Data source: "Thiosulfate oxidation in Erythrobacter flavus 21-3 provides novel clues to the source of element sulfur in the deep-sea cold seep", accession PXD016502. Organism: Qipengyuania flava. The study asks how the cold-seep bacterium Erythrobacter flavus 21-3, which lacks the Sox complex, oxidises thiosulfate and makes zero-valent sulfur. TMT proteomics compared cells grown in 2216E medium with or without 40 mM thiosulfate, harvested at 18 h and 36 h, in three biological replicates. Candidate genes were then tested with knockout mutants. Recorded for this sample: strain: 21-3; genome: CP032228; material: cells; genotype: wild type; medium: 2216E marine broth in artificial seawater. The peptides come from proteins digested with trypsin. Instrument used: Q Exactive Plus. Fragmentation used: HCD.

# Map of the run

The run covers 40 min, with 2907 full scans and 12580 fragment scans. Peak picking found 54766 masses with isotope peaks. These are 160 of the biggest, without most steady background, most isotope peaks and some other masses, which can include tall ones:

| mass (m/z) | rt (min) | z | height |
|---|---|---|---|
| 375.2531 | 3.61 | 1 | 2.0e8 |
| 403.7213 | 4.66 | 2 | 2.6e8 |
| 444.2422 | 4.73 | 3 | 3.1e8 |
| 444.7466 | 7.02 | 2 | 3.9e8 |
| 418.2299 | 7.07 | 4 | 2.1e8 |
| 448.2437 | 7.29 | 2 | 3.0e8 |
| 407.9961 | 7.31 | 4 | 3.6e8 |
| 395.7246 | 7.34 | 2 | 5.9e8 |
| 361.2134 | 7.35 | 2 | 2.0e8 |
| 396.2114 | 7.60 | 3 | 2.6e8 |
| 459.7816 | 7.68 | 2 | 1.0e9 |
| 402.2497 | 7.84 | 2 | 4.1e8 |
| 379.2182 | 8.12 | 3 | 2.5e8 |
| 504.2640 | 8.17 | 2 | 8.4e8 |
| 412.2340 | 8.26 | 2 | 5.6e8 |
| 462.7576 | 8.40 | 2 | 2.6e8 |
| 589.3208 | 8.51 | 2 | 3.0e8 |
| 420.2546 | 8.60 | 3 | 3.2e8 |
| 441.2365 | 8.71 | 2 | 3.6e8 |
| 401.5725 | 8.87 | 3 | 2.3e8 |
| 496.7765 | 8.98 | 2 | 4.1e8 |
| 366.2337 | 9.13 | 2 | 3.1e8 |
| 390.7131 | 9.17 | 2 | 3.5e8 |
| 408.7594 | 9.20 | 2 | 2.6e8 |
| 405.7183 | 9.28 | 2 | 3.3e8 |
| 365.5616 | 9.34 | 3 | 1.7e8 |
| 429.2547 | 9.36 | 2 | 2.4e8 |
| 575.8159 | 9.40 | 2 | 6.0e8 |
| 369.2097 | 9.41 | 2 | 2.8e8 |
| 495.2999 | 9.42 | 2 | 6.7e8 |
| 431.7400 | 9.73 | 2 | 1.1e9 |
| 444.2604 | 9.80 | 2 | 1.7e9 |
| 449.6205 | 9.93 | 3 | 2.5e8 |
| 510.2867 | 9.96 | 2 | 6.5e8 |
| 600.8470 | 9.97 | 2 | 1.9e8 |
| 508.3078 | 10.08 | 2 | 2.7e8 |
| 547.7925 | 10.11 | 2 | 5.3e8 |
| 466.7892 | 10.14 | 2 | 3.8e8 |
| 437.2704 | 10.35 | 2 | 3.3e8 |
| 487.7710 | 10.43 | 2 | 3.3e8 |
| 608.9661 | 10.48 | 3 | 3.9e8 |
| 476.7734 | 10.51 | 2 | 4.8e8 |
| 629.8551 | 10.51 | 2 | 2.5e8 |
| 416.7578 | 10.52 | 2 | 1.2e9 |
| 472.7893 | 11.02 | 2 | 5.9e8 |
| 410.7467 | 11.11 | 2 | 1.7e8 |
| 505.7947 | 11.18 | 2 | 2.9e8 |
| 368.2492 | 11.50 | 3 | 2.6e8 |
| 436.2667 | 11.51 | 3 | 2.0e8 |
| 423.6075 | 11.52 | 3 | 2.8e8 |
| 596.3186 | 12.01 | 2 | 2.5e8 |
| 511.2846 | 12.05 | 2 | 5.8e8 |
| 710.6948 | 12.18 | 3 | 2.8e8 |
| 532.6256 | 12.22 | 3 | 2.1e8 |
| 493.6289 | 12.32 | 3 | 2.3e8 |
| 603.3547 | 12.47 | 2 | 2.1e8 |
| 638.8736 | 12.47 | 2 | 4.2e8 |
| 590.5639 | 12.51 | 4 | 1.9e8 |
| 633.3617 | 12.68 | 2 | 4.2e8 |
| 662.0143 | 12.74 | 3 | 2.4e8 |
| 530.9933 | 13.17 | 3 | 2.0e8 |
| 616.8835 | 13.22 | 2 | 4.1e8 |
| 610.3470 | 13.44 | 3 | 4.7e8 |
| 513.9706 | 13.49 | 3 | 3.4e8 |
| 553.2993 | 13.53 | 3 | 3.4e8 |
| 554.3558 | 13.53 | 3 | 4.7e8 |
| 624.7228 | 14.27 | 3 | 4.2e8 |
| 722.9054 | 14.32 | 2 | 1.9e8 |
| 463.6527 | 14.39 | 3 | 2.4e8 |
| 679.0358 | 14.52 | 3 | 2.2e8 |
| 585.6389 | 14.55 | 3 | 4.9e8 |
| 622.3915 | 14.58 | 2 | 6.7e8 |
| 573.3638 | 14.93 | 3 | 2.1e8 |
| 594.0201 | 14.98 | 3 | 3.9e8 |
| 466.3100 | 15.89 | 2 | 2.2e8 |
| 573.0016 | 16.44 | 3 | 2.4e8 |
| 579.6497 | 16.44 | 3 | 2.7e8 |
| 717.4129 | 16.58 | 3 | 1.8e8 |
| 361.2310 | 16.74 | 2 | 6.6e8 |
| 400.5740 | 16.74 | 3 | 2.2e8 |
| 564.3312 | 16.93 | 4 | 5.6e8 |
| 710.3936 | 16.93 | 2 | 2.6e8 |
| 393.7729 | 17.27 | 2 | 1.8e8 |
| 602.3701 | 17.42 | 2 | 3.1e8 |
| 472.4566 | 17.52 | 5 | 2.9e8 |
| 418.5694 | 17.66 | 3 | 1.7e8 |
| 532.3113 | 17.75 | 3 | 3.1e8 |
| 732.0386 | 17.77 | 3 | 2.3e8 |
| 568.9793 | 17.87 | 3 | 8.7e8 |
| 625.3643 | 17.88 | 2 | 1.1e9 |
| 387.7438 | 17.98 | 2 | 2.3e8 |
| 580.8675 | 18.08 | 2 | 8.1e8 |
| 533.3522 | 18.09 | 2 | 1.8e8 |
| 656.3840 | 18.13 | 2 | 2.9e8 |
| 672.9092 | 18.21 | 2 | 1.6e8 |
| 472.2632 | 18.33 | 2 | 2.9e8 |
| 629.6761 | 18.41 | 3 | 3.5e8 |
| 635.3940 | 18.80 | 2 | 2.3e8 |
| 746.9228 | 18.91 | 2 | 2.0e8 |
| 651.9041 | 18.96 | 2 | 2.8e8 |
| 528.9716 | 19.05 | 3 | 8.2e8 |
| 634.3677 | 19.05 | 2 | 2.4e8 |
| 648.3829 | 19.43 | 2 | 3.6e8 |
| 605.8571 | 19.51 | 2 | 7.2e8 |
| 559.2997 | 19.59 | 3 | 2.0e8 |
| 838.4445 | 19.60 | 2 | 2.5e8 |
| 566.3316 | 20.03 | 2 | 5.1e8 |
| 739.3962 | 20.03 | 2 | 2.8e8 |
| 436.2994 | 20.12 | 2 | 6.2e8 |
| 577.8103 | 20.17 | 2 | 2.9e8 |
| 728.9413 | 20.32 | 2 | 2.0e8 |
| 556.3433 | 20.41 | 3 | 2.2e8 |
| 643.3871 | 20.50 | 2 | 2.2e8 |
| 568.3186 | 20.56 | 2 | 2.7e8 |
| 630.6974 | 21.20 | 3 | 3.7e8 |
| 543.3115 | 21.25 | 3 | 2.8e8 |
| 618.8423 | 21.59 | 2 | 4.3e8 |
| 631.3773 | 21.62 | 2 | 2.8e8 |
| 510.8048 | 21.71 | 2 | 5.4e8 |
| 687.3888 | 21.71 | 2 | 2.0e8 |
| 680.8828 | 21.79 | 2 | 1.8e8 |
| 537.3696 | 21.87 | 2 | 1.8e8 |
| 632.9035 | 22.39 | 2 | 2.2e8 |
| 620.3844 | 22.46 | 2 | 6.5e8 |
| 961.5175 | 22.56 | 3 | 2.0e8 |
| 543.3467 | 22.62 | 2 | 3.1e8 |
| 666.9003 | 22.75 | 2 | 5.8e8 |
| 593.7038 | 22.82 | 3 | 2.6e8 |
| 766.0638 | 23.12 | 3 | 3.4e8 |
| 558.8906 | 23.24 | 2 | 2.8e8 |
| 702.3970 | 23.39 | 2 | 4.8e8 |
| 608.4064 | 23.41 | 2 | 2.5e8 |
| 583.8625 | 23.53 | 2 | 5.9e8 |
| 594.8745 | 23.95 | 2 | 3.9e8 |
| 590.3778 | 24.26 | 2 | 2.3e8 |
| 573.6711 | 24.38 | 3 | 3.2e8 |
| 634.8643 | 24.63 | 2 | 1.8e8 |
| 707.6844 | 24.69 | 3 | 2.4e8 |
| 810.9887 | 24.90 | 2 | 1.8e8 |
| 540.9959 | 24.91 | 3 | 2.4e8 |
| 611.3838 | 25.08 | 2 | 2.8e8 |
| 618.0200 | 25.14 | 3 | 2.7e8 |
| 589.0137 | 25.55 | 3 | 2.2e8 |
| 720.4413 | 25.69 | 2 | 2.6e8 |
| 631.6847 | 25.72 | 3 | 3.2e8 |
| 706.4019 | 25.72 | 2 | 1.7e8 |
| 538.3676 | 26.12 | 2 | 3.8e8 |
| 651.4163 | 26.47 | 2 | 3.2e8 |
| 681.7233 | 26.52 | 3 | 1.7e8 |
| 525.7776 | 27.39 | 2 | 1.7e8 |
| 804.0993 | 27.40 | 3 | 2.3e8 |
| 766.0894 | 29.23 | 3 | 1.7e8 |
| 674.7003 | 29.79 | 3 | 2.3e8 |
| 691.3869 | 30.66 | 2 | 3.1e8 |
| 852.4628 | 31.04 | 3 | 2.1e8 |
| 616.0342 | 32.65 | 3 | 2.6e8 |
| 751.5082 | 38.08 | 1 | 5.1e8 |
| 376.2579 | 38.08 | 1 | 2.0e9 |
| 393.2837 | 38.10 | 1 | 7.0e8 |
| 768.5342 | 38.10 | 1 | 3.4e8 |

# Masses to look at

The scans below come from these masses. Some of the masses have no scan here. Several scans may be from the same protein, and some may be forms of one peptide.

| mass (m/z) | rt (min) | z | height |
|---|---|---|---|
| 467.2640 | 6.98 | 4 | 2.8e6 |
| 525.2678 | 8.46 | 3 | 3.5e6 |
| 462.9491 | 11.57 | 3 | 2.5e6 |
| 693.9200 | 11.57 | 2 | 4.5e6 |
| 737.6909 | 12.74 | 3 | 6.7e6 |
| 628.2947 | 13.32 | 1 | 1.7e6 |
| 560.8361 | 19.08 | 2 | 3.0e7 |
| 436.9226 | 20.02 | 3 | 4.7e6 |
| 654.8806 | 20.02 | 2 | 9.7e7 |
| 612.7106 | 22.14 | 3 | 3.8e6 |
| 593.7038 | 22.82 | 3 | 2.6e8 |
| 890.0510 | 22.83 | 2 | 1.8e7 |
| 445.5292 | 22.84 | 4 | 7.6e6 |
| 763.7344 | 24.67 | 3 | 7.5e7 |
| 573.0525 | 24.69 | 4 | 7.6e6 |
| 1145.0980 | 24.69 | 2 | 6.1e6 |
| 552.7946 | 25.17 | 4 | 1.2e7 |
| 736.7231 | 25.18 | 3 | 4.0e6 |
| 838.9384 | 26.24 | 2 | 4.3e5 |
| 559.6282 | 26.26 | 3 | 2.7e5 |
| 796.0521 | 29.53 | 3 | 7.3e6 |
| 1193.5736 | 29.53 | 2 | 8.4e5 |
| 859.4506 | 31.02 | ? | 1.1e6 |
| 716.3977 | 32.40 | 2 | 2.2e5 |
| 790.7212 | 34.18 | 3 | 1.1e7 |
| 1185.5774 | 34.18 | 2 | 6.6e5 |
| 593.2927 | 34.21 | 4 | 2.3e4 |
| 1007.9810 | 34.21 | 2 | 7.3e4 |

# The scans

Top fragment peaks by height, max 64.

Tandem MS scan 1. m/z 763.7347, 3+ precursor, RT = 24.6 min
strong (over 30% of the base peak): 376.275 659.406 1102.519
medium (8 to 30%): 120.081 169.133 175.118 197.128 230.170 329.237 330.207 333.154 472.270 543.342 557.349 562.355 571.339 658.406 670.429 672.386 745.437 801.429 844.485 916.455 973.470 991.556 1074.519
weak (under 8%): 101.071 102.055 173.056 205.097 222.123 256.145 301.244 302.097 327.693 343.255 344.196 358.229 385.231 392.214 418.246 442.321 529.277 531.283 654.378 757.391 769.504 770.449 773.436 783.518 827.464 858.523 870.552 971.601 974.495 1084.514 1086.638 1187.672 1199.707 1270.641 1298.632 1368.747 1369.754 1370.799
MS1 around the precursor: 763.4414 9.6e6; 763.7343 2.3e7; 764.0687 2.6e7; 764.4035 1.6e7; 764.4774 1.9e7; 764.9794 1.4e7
Identified fragments:
y1 376.275
y2 562.355
y3 659.406
y3++ 330.207
y5 844.485
y6 991.556
y8 1187.672
b2 358.229
b3 472.270
b4 571.339
b5 672.386
b6 801.429
b7 916.455
b8 973.470
b9 1102.519
b11 1298.632
y5-NH3 827.464
b5-H2O 654.378
b9-H2O 1084.514
a4 543.342
a6 773.436
a9 1074.519
a11 1270.641
internal PV-CO 169.133
internal N(deam)G 173.056
internal PV 197.128
internal FG 205.097
internal EN(deam)G 302.097
internal FGQ 333.154
internal PVF 344.196
internal PVFGQ 529.277
Imm-Q 101.071
Imm-E 102.055
Imm-F 120.081
cleaved tag 230.170
Assignment: (tmt)-GANVTEN(deam)GEPVFGQPWK(tmt)
Probability correct: 99%
From: Multifunctional 2',3'-cyclic-nucleotide 2'-phosphodiesterase/5'-nucleotidase/3'-nucleotidase (D0Y83_01405, A0A5P6NA88, Qipengyuania flava)

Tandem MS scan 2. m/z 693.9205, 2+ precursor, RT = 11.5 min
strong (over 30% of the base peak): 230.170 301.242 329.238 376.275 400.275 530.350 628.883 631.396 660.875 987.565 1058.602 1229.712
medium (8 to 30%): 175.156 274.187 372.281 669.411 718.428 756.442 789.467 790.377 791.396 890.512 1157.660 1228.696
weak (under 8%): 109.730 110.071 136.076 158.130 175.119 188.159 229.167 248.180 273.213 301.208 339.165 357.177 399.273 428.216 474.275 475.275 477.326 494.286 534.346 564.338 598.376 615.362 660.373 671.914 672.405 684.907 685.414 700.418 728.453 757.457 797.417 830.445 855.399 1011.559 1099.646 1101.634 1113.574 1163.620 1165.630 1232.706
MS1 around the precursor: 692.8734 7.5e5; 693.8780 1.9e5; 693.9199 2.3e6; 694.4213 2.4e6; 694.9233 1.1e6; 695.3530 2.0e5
Identified fragments:
y1 376.275
y2 477.326
y3 534.346
y4 631.396
y5 718.428
y6 789.467
y7 890.512
y8 987.565
y8++ 494.286
y9 1058.602
b1 329.238
b2 400.275
b4 598.376
b5 669.411
b6 756.442
b9 1011.559
y5-H2O 700.418
a1 301.242
a2 372.281
a6 728.453
internal PTAS 357.177
cleaved tag 230.170
Assignment: (tmt)-VAPTASPGTK(tmt)
Probability correct: 99%
From: DUF3597 domain-containing protein (D0Y83_05570, A0A5P6N9U9, Qipengyuania flava)

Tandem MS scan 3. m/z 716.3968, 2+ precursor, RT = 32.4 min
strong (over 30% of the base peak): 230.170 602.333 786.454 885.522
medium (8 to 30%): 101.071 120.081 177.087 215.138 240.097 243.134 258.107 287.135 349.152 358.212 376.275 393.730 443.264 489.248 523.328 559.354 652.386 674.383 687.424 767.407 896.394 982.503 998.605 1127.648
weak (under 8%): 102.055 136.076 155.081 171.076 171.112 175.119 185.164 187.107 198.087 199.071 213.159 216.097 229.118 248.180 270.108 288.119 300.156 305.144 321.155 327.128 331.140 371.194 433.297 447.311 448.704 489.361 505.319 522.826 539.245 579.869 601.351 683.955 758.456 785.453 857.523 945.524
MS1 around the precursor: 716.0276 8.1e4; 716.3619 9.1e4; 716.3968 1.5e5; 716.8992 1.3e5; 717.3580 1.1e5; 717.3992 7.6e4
Identified fragments:
y2 177.087
y3 305.144
b3 489.248
b4 602.333
b6 786.454
b7 885.522
b8 998.605
b9 1127.648
y3-H2O 287.135
y3-NH3 288.119
a6 758.456
a7 857.523
internal LEQ 371.194
Imm-Q 101.071
Imm-E 102.055
cleaved tag 230.170
Assignment: (tmt)-GSDLLAVLEQSA
Probability correct: 99%
From: Multifunctional 2',3'-cyclic-nucleotide 2'-phosphodiesterase/5'-nucleotidase/3'-nucleotidase (D0Y83_01405, A0A5P6NA88, Qipengyuania flava)

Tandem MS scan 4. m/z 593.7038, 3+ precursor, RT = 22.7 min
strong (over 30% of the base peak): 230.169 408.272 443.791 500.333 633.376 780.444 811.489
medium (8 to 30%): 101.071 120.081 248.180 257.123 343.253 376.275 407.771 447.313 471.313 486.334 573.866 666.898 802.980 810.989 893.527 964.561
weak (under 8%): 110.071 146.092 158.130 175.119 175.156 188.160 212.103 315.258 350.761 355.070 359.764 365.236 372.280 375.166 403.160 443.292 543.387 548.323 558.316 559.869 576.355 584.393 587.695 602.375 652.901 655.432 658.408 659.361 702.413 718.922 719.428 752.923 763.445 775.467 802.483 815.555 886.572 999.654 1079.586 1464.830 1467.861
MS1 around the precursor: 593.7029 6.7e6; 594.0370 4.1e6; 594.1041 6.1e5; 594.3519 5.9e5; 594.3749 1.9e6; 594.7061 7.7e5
Identified fragments:
y1 376.275
y2 447.313
y3 576.355
y4 633.376
y5 780.444
y6 893.527
y7 964.561
y8 1079.586
y9++ 718.922
b1 343.253
b2++ 350.761
b3++ 408.272
b4 886.572
b4++ 443.791
b5 999.654
b5++ 500.333
b6++ 573.866
b7++ 602.375
b8++ 666.898
b9++ 702.413
a1 315.258
parent-H2O+++ 587.695
Imm-F 120.081
cleaved tag 230.169
y9++ isotope 719.428
Assignment: (tmt)-IK(tmt)DAIFGEAK(tmt)
Probability correct: 99%
From: DUF3597 domain-containing protein (D0Y83_05570, A0A5P6N9U9, Qipengyuania flava)

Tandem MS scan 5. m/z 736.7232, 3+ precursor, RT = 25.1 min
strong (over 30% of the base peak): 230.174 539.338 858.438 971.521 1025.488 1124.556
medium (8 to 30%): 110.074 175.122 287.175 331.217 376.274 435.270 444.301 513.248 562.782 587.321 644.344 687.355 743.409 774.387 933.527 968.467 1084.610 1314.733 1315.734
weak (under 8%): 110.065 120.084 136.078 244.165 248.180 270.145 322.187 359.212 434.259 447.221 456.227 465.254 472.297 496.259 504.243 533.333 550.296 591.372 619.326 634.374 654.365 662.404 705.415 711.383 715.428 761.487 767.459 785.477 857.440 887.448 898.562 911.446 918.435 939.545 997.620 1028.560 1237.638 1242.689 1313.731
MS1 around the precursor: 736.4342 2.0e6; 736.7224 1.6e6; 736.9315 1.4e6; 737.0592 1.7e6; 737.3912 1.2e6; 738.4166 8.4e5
Identified fragments:
y2 322.187
y3 435.270
y4 550.296
y5 687.355
y6 774.387
y7 911.446
y7++ 456.227
y8 968.467
y9 1025.488
y9++ 513.248
y10 1124.556
y10++ 562.782
y11 1237.638
y11++ 619.326
b1 359.212
b2 472.297
b3 587.321
b4 644.344
b5 743.409
b6 858.438
b7 971.521
b8 1084.610
b15++ 887.448
y7-H2O++ 447.221
y9-H2O++ 504.243
a1 331.217
a2 444.301
Assignment: (tmt)-ELDGVDIIVGGHSHDIFR
Probability correct: 99%
From: Multifunctional 2',3'-cyclic-nucleotide 2'-phosphodiesterase/5'-nucleotidase/3'-nucleotidase (D0Y83_01405, A0A5P6NA88, Qipengyuania flava)

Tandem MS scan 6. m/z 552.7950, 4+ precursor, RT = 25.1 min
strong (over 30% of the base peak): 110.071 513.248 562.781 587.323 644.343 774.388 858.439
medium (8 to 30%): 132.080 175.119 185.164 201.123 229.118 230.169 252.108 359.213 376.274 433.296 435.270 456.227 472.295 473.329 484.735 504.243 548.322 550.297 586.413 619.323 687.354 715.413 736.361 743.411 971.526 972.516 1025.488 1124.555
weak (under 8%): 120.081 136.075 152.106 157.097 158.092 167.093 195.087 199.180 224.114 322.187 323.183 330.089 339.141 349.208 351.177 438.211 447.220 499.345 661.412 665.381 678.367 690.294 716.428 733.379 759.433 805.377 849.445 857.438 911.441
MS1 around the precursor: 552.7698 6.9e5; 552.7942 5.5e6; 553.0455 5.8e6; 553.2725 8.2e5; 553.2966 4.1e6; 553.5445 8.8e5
The same neutral mass as scan 5, in a different charge state and at about the same time. Recurring here: scan 5's y6, y7, y7++, y9, y9++, y10, y10++ and y11++.
Identified fragments:
y1 175.119
y2 322.187
y3 435.270
y4 550.297
y5 687.354
y6 774.388
y7 911.441
y7++ 456.227
y8++ 484.735
y9 1025.488
y9++ 513.248
y10 1124.555
y10++ 562.781
y11++ 619.323
y13++ 733.379
b1 359.213
b2 472.295
b3 587.323
b4 644.343
b5 743.411
b6 858.439
b7 971.526
y1-NH3 158.092
y7-H2O++ 447.220
y9-H2O++ 504.243
a5 715.413
internal GV 157.097
internal GH-CO 167.093
internal GH 195.087
internal LD-CO 201.123
internal LD 229.118
internal GGH 252.108
internal GGHS 339.141
internal VGGH 351.177
Imm-H 110.071
Imm-F 120.081
cleaved tag 230.169
Assignment: (tmt)-ELDGVDIIVGGHSHDIFR
Probability correct: 99%
From: Multifunctional 2',3'-cyclic-nucleotide 2'-phosphodiesterase/5'-nucleotidase/3'-nucleotidase (D0Y83_01405, A0A5P6NA88, Qipengyuania flava)

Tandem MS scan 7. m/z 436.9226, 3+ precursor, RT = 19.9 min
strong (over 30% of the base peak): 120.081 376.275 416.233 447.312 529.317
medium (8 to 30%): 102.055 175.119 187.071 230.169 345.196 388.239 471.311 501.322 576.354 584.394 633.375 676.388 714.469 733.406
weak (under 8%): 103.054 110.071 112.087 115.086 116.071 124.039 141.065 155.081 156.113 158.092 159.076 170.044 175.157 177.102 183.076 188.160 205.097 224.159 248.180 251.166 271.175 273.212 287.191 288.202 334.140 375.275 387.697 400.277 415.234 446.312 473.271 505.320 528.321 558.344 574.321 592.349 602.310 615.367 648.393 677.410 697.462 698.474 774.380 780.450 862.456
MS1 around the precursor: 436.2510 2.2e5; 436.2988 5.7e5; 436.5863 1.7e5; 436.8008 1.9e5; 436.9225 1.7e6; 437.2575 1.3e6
Relative to scan 4, the neutral mass is about 470.34 Da lighter. Recurring here: that scan's y1, y2, y3, y4 and y5. Moved by the same mass: that scan's b4 to 416.233 (b2 here), b5 to 529.317 (b3 here).
Identified fragments:
y1 376.275
y2 447.312
y2++ 224.159
y3 576.354
y4 633.375
y5 780.450
b1 345.196
b2 416.233
b3 529.317
b4 676.388
b5 733.406
b6 862.456
y3-H2O 558.344
y4-H2O 615.367
a2 388.239
a3 501.322
a4 648.393
internal GE-CO 159.076
internal FG-CO 177.102
internal GE 187.071
internal FG 205.097
internal FGE 334.140
Imm-E 102.055
Imm-F 120.081
cleaved tag 230.169
Assignment: (tmt)-DAIFGEAK(tmt)
Probability correct: 99%
From: DUF3597 domain-containing protein (D0Y83_05570, A0A5P6N9U9, Qipengyuania flava)

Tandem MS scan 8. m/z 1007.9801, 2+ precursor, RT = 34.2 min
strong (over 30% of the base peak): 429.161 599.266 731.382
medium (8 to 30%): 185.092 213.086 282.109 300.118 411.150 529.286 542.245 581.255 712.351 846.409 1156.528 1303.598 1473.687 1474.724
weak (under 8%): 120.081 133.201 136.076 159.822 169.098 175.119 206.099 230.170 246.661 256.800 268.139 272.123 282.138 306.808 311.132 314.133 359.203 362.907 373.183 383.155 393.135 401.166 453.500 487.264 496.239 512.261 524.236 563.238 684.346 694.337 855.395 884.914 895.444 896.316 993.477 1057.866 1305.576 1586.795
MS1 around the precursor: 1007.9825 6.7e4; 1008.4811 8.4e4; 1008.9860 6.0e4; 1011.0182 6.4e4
Identified fragments: none
Assignment: unidentified

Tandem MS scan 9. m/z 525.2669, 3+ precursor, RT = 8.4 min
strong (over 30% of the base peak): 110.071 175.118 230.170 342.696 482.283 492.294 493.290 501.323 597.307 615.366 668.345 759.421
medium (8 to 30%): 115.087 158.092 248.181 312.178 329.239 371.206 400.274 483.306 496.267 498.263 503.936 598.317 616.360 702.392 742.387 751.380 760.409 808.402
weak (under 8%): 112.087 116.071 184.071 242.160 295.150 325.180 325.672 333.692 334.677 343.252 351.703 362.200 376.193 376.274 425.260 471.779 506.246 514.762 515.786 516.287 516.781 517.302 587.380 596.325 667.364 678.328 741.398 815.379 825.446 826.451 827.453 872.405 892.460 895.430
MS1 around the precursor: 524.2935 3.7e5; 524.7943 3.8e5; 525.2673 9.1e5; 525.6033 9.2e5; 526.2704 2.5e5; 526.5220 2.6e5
Identified fragments:
y1 175.118
y2 312.178
y3 425.260
y4 482.283
y5 597.307
y6 668.345
y6++ 334.677
y7 815.379
y8 872.405
b1 329.239
b2 400.274
b3 501.323
b4 615.366
b5 702.392
b6 759.421
y1-NH3 158.092
y2-NH3 295.150
y7-CH4SO 751.380
y8-CH4SO 808.402
b3-H2O 483.306
b6-H2O 741.398
b6-NH3 742.387
parent-CH4SO+++ 503.936
Imm-H 110.071
Imm-R-NH3 112.087
cleaved tag 230.170
Assignment: (tmt)-VATNSGM(ox)AN(deam)GLHR
Probability correct: 98%
From: Multifunctional 2',3'-cyclic-nucleotide 2'-phosphodiesterase/5'-nucleotidase/3'-nucleotidase (D0Y83_01405, A0A5P6NA88, Qipengyuania flava)

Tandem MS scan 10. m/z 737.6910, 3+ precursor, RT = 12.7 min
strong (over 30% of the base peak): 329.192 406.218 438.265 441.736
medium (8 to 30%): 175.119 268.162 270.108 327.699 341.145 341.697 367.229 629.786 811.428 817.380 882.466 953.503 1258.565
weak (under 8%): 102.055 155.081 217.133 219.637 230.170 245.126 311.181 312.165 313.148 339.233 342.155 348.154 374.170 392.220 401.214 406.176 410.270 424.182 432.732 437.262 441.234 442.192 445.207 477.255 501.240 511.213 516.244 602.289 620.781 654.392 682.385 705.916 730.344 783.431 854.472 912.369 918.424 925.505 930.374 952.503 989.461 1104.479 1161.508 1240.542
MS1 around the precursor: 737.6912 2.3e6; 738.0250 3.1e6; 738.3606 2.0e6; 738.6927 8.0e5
Identified fragments:
y1 175.119
y3 329.192
y5 501.240
y6 602.289
y7 730.344
y8 817.380
y9 918.424
y10 989.461
y12 1161.508
y13 1258.565
y13++ 629.786
b1 367.229
b2 438.265
b2++ 219.637
b3++ 268.162
b4 682.385
b4++ 341.697
b5 811.428
b5++ 406.218
b6 882.466
b6++ 441.736
b7 953.503
b7++ 477.255
y3-H2O 311.181
y3-NH3 312.165
y13-H2O 1240.542
y13-H2O++ 620.781
b6-H2O++ 432.732
a1 339.233
a2 410.270
a4 654.392
a5 783.431
a6 854.472
a7 925.505
internal PG 155.081
internal PF-CO 217.133
internal PF 245.126
internal PGD 270.108
internal APGD 341.145
internal FEA 348.154
internal PFE 374.170
internal PGDAT 442.192
internal APFE 445.207
internal PFEAA 516.244
Imm-E 102.055
cleaved tag 230.170
Assignment: (tmt)-HAPFEAAPGDATSQTGDPGR
Probability correct: 99%
From: Multifunctional 2',3'-cyclic-nucleotide 2'-phosphodiesterase/5'-nucleotidase/3'-nucleotidase (D0Y83_01405, A0A5P6NA88, Qipengyuania flava)

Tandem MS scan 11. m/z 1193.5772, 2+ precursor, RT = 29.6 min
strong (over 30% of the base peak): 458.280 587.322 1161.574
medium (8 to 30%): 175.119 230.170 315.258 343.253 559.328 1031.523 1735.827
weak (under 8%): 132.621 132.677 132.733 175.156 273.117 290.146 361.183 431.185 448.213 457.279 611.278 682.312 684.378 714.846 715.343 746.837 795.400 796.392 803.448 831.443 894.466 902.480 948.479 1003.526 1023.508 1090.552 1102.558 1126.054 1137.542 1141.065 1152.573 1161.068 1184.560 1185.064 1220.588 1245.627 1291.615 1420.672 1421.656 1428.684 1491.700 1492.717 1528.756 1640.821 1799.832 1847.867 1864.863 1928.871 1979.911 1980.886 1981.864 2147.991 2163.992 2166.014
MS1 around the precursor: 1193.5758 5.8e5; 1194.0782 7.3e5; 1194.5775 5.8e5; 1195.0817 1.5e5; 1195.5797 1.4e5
Identified fragments:
y1 175.119
y2 290.146
y3 361.183
y4 448.213
y5 611.278
y6 682.312
y7 795.400
y8 894.466
y9 1023.508
y10 1137.542
y16 1799.832
y17 1928.871
b1 343.253
b2 458.280
b3 587.322
b4 684.378
b5 831.443
b6 902.480
b7 1031.523
b8 1102.558
y2-NH3 273.117
y4-NH3 431.185
y11-CH4SO 1220.588
y13-CH4SO 1420.672
y14-CH4SO 1491.700
y16-CH4SO 1735.827
y17-CH4SO 1864.863
b11-CH4SO 1428.684
a1 315.258
a3 559.328
a5 803.448
a7 1003.526
parent-CH4SO++ 1161.574
parent-H2O++ 1184.560
parent-NH3++ 1185.064
cleaved tag 230.170
Assignment: (tmt)-IDEPFAEAM(ox)NEVLAYSADR
Probability correct: 99%
From: Multifunctional 2',3'-cyclic-nucleotide 2'-phosphodiesterase/5'-nucleotidase/3'-nucleotidase (D0Y83_01405, A0A5P6NA88, Qipengyuania flava)

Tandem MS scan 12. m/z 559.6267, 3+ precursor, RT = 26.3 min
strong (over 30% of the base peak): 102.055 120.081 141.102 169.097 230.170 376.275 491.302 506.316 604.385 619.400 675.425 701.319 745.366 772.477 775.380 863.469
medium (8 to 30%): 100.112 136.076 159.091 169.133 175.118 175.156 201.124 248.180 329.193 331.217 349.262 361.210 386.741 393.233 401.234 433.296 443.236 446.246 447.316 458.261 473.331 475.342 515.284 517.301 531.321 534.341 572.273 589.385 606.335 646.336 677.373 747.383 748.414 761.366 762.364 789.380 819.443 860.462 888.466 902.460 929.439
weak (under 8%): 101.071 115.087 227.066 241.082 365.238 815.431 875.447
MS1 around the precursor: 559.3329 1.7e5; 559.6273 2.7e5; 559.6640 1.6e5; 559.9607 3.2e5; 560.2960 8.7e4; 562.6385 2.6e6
Identified fragments:
y1 175.118
y3 329.193
y4 443.236
y5 572.273
y6 701.319
b1 393.233
b2 506.316
b3 619.400
b5 863.469
a1 365.238
Imm-E 102.055
Imm-Y 136.076
cleaved tag 230.170
Assignment: (tmt)-YLIEDIEENGPR
Probability correct: 99%
From: DUF305 domain-containing protein (D0Y83_01600, A0A5P6NHA3, Qipengyuania flava)

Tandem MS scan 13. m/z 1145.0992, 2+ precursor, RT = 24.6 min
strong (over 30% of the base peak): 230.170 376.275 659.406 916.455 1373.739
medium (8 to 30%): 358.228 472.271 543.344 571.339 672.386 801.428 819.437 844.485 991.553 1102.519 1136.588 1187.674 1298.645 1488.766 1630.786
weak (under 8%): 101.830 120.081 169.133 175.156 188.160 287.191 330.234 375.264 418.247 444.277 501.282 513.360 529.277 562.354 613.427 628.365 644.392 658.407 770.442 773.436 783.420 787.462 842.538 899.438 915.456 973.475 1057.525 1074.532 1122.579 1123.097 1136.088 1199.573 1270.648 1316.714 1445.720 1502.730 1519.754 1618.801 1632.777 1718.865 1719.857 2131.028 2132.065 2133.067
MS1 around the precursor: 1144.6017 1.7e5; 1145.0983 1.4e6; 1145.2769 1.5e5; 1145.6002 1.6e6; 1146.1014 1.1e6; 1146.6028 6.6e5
Same neutral mass as scan 1, at another charge and at about the same time. Recurring here: scan 1's b9, b11, y1, y2, y3, y5, y6 and y8.
Identified fragments:
y1 376.275
y2 562.354
y3 659.406
y4 787.462
y5 844.485
y6 991.553
y8 1187.674
y9 1316.714
y10 1373.739
y11 1488.766
y13 1718.865
b1 287.191
b2 358.228
b3 472.271
b4 571.339
b5 672.386
b6 801.428
b7 916.455
b8 973.475
b9 1102.519
b10 1199.573
b11 1298.645
b12 1445.720
b13 1502.730
b14 1630.786
y4-NH3 770.442
b6-H2O 783.420
a2 330.234
a3 444.277
a4 543.344
a5 644.392
a6 773.436
a11 1270.648
parent-H2O++ 1136.088
parent-NH3++ 1136.588
internal PVFGQ 529.277
Imm-F 120.081
cleaved tag 230.170
y13 isotope 1719.857
Assignment: (tmt)-GANVTEN(deam)GEPVFGQPWK(tmt)
Probability correct: 99%
From: Multifunctional 2',3'-cyclic-nucleotide 2'-phosphodiesterase/5'-nucleotidase/3'-nucleotidase (D0Y83_01405, A0A5P6NA88, Qipengyuania flava)

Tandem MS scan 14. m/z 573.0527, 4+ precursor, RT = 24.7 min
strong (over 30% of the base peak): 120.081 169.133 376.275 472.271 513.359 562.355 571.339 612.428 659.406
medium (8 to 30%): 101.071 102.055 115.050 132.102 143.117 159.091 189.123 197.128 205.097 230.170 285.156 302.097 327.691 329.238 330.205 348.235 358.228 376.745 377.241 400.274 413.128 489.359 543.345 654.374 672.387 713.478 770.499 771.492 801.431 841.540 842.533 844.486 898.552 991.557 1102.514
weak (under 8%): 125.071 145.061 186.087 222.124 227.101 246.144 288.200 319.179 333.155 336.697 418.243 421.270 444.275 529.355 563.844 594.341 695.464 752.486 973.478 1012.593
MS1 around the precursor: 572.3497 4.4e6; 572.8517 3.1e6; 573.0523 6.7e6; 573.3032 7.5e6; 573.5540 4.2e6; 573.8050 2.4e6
Same neutral mass as scan 1, in a different charge state and at about the same time. Recurring here: scan 1's b8, b9, y1, y2, y3, y3++, y5 and y6.
Identified fragments:
y1 376.275
y2 562.355
y3 659.406
y3++ 330.205
y5 844.486
y6 991.557
y8++ 594.341
b2 358.228
b3 472.271
b4 571.339
b5 672.387
b6 801.431
b8 973.478
b9 1102.514
b5-H2O 654.374
a3 444.275
a4 543.345
internal PV-CO 169.133
internal AN 186.087
internal PV 197.128
internal FG 205.097
internal EP 227.101
internal ANV 285.156
internal EN(deam)G 302.097
internal FGQ 333.155
Imm-Q 101.071
Imm-E 102.055
Imm-F 120.081
Imm-W 159.091
cleaved tag 230.170
Assignment: (tmt)-GANVTEN(deam)GEPVFGQPWK(tmt)
Probability correct: 95%
From: Multifunctional 2',3'-cyclic-nucleotide 2'-phosphodiesterase/5'-nucleotidase/3'-nucleotidase (D0Y83_01405, A0A5P6NA88, Qipengyuania flava)

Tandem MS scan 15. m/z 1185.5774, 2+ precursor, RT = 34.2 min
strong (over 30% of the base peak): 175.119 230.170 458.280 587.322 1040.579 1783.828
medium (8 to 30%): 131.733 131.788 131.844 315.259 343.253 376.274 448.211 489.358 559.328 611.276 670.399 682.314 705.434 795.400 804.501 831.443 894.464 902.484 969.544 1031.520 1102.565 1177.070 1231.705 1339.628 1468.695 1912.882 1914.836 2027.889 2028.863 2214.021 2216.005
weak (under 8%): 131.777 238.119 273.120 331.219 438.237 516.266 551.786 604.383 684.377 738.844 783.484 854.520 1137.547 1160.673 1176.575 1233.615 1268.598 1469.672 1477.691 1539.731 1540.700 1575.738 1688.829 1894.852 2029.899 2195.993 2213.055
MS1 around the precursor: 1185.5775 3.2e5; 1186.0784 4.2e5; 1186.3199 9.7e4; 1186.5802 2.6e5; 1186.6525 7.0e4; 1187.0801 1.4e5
Relative to scan 11, the neutral mass is about 16.00 Da lighter. Shared peaks include that scan's b8, y1, y4, y5, y6, y7, y8 and y10. Moved by the same mass: that scan's y16 to 1783.828, y17 to 1912.882.
Identified fragments:
y1 175.119
y4 448.211
y5 611.276
y6 682.314
y7 795.400
y8 894.464
y10 1137.547
y11 1268.598
y12 1339.628
y13 1468.695
y14 1539.731
y16 1783.828
y17 1912.882
y18 2027.889
b1 343.253
b2 458.280
b3 587.322
b4 684.377
b5 831.443
b6 902.484
b7 1031.520
b8 1102.565
b9 1233.615
b12 1575.738
b13 1688.829
b18 2195.993
y2-NH3 273.120
y17-H2O 1894.852
a1 315.259
a3 559.328
parent-H2O++ 1176.575
parent-NH3++ 1177.070
cleaved tag 230.170
Assignment: (tmt)-IDEPFAEAMNEVLAYSADR
Probability correct: 99%
From: Multifunctional 2',3'-cyclic-nucleotide 2'-phosphodiesterase/5'-nucleotidase/3'-nucleotidase (D0Y83_01405, A0A5P6NA88, Qipengyuania flava)

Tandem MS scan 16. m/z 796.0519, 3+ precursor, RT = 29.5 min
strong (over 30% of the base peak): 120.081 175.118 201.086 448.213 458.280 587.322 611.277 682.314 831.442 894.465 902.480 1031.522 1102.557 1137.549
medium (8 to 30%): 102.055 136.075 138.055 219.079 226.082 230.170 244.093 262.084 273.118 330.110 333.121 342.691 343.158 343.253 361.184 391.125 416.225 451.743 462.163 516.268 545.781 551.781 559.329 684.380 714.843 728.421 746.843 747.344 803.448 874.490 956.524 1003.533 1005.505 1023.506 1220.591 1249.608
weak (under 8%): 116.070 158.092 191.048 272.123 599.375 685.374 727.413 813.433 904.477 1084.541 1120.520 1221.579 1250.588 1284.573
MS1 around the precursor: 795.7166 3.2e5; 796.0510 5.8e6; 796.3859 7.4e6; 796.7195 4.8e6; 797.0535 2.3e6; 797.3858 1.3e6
Same neutral mass as scan 11, at another charge and at about the same time. The peaks in common include that scan's y1, y3, y4, y5, y6, y8, y9 and y10.
Identified fragments:
y1 175.118
y3 361.184
y4 448.213
y5 611.277
y6 682.314
y8 894.465
y9 1023.506
y10 1137.549
b1 343.253
b2 458.280
b3 587.322
b4 684.380
b5 831.442
b6 902.480
b7 1031.522
b8 1102.557
y1-NH3 158.092
y2-NH3 273.118
y9-H2O 1005.505
y10-NH3 1120.520
y11-CH4SO 1220.591
b5-H2O 813.433
b8-H2O 1084.541
a3 559.329
a5 803.448
a6 874.490
a7 1003.533
internal AE 201.086
internal AM(ox) 219.079
internal NE-H2O 226.082
internal NE 244.093
internal M(ox)N 262.084
internal AEA 272.123
internal AM(ox)N 333.121
internal NEV 343.158
internal M(ox)NE 391.125
internal EAM(ox)N 462.163
Imm-E 102.055
Imm-F 120.081
Imm-Y 136.075
cleaved tag 230.170
Assignment: (tmt)-IDEPFAEAM(ox)NEVLAYSADR
Probability correct: 99%
From: Multifunctional 2',3'-cyclic-nucleotide 2'-phosphodiesterase/5'-nucleotidase/3'-nucleotidase (D0Y83_01405, A0A5P6NA88, Qipengyuania flava)

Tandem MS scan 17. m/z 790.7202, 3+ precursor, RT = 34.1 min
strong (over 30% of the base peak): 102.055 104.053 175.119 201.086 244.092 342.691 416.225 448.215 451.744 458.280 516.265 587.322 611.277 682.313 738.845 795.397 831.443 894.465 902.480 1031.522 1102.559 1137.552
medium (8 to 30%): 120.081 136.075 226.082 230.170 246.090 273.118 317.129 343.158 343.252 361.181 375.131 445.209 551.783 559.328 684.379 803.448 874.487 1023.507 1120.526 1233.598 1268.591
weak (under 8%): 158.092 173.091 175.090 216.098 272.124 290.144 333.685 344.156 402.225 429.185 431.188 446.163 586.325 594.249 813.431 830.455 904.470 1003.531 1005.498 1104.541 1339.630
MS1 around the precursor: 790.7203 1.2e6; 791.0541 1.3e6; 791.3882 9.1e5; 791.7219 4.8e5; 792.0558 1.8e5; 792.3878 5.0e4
Same neutral mass as scan 15, at another charge and at about the same time. Shared peaks include scan 15's y4, y5, y6, y7, y8, y10, y11 and y12.
Identified fragments:
y1 175.119
y2 290.144
y3 361.181
y4 448.215
y5 611.277
y6 682.313
y7 795.397
y8 894.465
y9 1023.507
y10 1137.552
y11 1268.591
y12 1339.630
b1 343.252
b2 458.280
b3 587.322
b4 684.379
b5 831.443
b6 902.480
b7 1031.522
b8 1102.559
b9 1233.598
y1-NH3 158.092
y2-NH3 273.118
y3-NH3 344.156
y4-NH3 431.188
y4-NH3++ 216.098
y5-NH3 594.249
y9-H2O 1005.498
y10-NH3 1120.526
b5-H2O 813.431
a3 559.328
a5 803.448
a6 874.487
a7 1003.531
internal AE-CO 173.091
internal AE 201.086
internal NE-H2O 226.082
internal NE 244.092
internal MN 246.090
internal AEA 272.124
internal AMN 317.129
internal NEV 343.158
internal MNE 375.131
internal EPFA 445.209
Imm-E 102.055
Imm-M 104.053
Imm-F 120.081
Imm-Y 136.075
cleaved tag 230.170
Assignment: (tmt)-IDEPFAEAMNEVLAYSADR
Probability correct: 99%
From: Multifunctional 2',3'-cyclic-nucleotide 2'-phosphodiesterase/5'-nucleotidase/3'-nucleotidase (D0Y83_01405, A0A5P6NA88, Qipengyuania flava)

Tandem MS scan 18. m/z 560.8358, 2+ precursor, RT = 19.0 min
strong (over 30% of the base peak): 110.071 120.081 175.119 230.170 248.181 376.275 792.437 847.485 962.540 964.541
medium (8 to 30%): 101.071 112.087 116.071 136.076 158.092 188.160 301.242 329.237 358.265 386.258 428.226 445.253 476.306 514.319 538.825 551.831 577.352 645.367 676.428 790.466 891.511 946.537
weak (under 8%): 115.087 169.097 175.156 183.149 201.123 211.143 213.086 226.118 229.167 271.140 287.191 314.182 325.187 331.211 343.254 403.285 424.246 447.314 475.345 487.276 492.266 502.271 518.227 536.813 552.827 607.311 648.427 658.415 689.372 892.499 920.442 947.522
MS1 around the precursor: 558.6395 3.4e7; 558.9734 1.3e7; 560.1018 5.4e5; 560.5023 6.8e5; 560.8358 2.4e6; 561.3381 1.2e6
Identified fragments:
y1 175.119
y3 331.211
y4 445.253
y6 645.367
y7 792.437
b1 329.237
b2 476.306
b3 577.352
b4 676.428
b5 790.466
b6 847.485
y1-NH3 158.092
y3-NH3 314.182
y4-NH3 428.226
b4-H2O 658.415
a1 301.242
a4 648.427
parent-H2O++ 551.831
internal TV 201.123
internal VNG 271.140
Imm-R-NH3 112.087
Imm-F 120.081
cleaved tag 230.170
Assignment: (tmt)-VFTVNGVR
Probability correct: 99%
From: Multifunctional 2',3'-cyclic-nucleotide 2'-phosphodiesterase/5'-nucleotidase/3'-nucleotidase (D0Y83_01405, A0A5P6NA88, Qipengyuania flava)

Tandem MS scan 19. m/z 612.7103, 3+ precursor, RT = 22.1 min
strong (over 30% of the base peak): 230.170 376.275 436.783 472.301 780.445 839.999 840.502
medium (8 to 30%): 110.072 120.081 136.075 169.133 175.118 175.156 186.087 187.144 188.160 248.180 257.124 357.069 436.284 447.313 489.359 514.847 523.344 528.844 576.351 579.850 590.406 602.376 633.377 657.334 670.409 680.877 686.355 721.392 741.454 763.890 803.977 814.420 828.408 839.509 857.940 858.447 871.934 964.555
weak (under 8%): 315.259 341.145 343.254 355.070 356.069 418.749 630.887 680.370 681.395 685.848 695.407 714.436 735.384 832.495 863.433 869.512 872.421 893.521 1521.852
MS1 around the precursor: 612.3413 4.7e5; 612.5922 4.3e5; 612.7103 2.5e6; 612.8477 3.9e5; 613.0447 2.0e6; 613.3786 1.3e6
Against scan 4, this peptide measures about 57.02 Da heavier. Shared peaks include that scan's b1, y1, y2, y3, y4, y5, y6 and y7. Shifted by that mass, divided by the ion's charge: that scan's b3++ to 436.783, b4++ to 472.301, b5++ to 528.844, b6++ to 602.376, b7++ to 630.887.
Identified fragments:
y1 376.275
y2 447.313
y3 576.351
y4 633.377
y5 780.445
y6 893.521
y7 964.555
b1 343.254
b3++ 436.783
b4++ 472.301
b5++ 528.844
b6++ 602.376
b7++ 630.887
b8++ 695.407
a1 315.259
internal K(tmt)D(cam)AI 714.436
Imm-F 120.081
cleaved tag 230.170
Assignment: (tmt)-IK(tmt)D(cam)AIFGEAK(tmt)
Probability correct: 90%
From: DUF3597 domain-containing protein (D0Y83_05570, A0A5P6N9U9, Qipengyuania flava)

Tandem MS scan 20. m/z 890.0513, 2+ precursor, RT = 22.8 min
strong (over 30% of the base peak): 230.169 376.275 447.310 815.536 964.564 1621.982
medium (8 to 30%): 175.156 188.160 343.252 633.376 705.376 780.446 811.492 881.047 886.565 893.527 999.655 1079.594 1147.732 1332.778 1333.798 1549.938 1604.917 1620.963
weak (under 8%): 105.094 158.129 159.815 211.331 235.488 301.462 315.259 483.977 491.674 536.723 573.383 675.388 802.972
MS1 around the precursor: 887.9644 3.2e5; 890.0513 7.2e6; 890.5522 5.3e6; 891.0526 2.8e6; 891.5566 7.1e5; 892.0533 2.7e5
The same neutral mass as scan 4, at another charge and at about the same time. Shared peaks include that scan's b5, y1, y2, y4, y5, y6, y7 and y8.
Identified fragments:
y1 376.275
y2 447.310
y4 633.376
y5 780.446
y6 893.527
y7 964.564
y8 1079.594
b1 343.252
b3 815.536
b4 886.565
b5 999.655
b8 1332.778
a1 315.259
parent-H2O++ 881.047
cleaved tag 230.169
Assignment: (tmt)-IK(tmt)DAIFGEAK(tmt)
Probability correct: 99%
From: DUF3597 domain-containing protein (D0Y83_05570, A0A5P6N9U9, Qipengyuania flava)

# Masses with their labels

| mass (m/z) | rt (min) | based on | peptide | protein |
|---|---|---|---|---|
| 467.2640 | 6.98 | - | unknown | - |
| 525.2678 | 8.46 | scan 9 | (tmt)-VATNSGM(ox)AN(deam)GLHR | Multifunctional 2',3'-cyclic-nucleotide 2'-phosphodiesterase/5'-nucleotidase/3'-nucleotidase (A0A5P6NA88) |
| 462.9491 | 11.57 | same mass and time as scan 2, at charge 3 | (tmt)-VAPTASPGTK(tmt) | DUF3597 domain-containing protein (A0A5P6N9U9) |
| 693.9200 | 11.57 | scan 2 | (tmt)-VAPTASPGTK(tmt) | DUF3597 domain-containing protein (A0A5P6N9U9) |
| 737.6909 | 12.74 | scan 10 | (tmt)-HAPFEAAPGDATSQTGDPGR | Multifunctional 2',3'-cyclic-nucleotide 2'-phosphodiesterase/5'-nucleotidase/3'-nucleotidase (A0A5P6NA88) |
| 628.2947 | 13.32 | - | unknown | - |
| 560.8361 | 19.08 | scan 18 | (tmt)-VFTVNGVR | Multifunctional 2',3'-cyclic-nucleotide 2'-phosphodiesterase/5'-nucleotidase/3'-nucleotidase (A0A5P6NA88) |
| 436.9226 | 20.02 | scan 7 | (tmt)-DAIFGEAK(tmt) | DUF3597 domain-containing protein (A0A5P6N9U9) |
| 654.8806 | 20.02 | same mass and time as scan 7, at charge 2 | (tmt)-DAIFGEAK(tmt) | DUF3597 domain-containing protein (A0A5P6N9U9) |
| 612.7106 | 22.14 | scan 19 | (tmt)-IK(tmt)D(cam)AIFGEAK(tmt) | DUF3597 domain-containing protein (A0A5P6N9U9) |
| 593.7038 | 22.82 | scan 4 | (tmt)-IK(tmt)DAIFGEAK(tmt) | DUF3597 domain-containing protein (A0A5P6N9U9) |
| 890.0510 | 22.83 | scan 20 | (tmt)-IK(tmt)DAIFGEAK(tmt) | DUF3597 domain-containing protein (A0A5P6N9U9) |
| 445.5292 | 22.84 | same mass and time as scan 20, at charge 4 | (tmt)-IK(tmt)DAIFGEAK(tmt) | DUF3597 domain-containing protein (A0A5P6N9U9) |
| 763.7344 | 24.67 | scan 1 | (tmt)-GANVTEN(deam)GEPVFGQPWK(tmt) | Multifunctional 2',3'-cyclic-nucleotide 2'-phosphodiesterase/5'-nucleotidase/3'-nucleotidase (A0A5P6NA88) |
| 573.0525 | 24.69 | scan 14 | (tmt)-GANVTEN(deam)GEPVFGQPWK(tmt) | Multifunctional 2',3'-cyclic-nucleotide 2'-phosphodiesterase/5'-nucleotidase/3'-nucleotidase (A0A5P6NA88) |
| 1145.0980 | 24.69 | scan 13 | (tmt)-GANVTEN(deam)GEPVFGQPWK(tmt) | Multifunctional 2',3'-cyclic-nucleotide 2'-phosphodiesterase/5'-nucleotidase/3'-nucleotidase (A0A5P6NA88) |
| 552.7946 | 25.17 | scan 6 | (tmt)-ELDGVDIIVGGHSHDIFR | Multifunctional 2',3'-cyclic-nucleotide 2'-phosphodiesterase/5'-nucleotidase/3'-nucleotidase (A0A5P6NA88) |
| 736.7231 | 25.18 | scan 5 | (tmt)-ELDGVDIIVGGHSHDIFR | Multifunctional 2',3'-cyclic-nucleotide 2'-phosphodiesterase/5'-nucleotidase/3'-nucleotidase (A0A5P6NA88) |
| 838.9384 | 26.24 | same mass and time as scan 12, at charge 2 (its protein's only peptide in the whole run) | (tmt)-YLIEDIEENGPR | DUF305 domain-containing protein (A0A5P6NHA3) (rests on one peptide) |
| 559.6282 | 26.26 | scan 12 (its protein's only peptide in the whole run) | (tmt)-YLIEDIEENGPR | DUF305 domain-containing protein (A0A5P6NHA3) (rests on one peptide) |
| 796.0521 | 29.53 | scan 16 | (tmt)-IDEPFAEAM(ox)NEVLAYSADR | Multifunctional 2',3'-cyclic-nucleotide 2'-phosphodiesterase/5'-nucleotidase/3'-nucleotidase (A0A5P6NA88) |
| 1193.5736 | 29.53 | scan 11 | (tmt)-IDEPFAEAM(ox)NEVLAYSADR | Multifunctional 2',3'-cyclic-nucleotide 2'-phosphodiesterase/5'-nucleotidase/3'-nucleotidase (A0A5P6NA88) |
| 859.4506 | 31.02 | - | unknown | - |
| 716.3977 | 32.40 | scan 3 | (tmt)-GSDLLAVLEQSA | Multifunctional 2',3'-cyclic-nucleotide 2'-phosphodiesterase/5'-nucleotidase/3'-nucleotidase (A0A5P6NA88) |
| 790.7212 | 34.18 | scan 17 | (tmt)-IDEPFAEAMNEVLAYSADR | Multifunctional 2',3'-cyclic-nucleotide 2'-phosphodiesterase/5'-nucleotidase/3'-nucleotidase (A0A5P6NA88) |
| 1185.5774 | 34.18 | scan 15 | (tmt)-IDEPFAEAMNEVLAYSADR | Multifunctional 2',3'-cyclic-nucleotide 2'-phosphodiesterase/5'-nucleotidase/3'-nucleotidase (A0A5P6NA88) |
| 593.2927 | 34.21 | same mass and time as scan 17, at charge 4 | (tmt)-IDEPFAEAMNEVLAYSADR | Multifunctional 2',3'-cyclic-nucleotide 2'-phosphodiesterase/5'-nucleotidase/3'-nucleotidase (A0A5P6NA88) |
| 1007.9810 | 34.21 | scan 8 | unknown | - |

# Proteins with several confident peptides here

- Scans 1, 3, 5, 6, 9, 10, 11, 13, 14, 15, 16, 17 and 18: 7 peptides of Multifunctional 2',3'-cyclic-nucleotide 2'-phosphodiesterase/5'-nucleotidase/3'-nucleotidase (D0Y83_01405, A0A5P6NA88, Qipengyuania flava). These scans cover residues 45-64, 159-183, 246-263, 324-342, 408-419 and 472-484 of its 529 residues.
- Scans 2, 4, 7, 19 and 20: 3 peptides of DUF3597 domain-containing protein (D0Y83_05570, A0A5P6N9U9, Qipengyuania flava). These scans cover residues 7-16 and 27-36 of its 129 residues.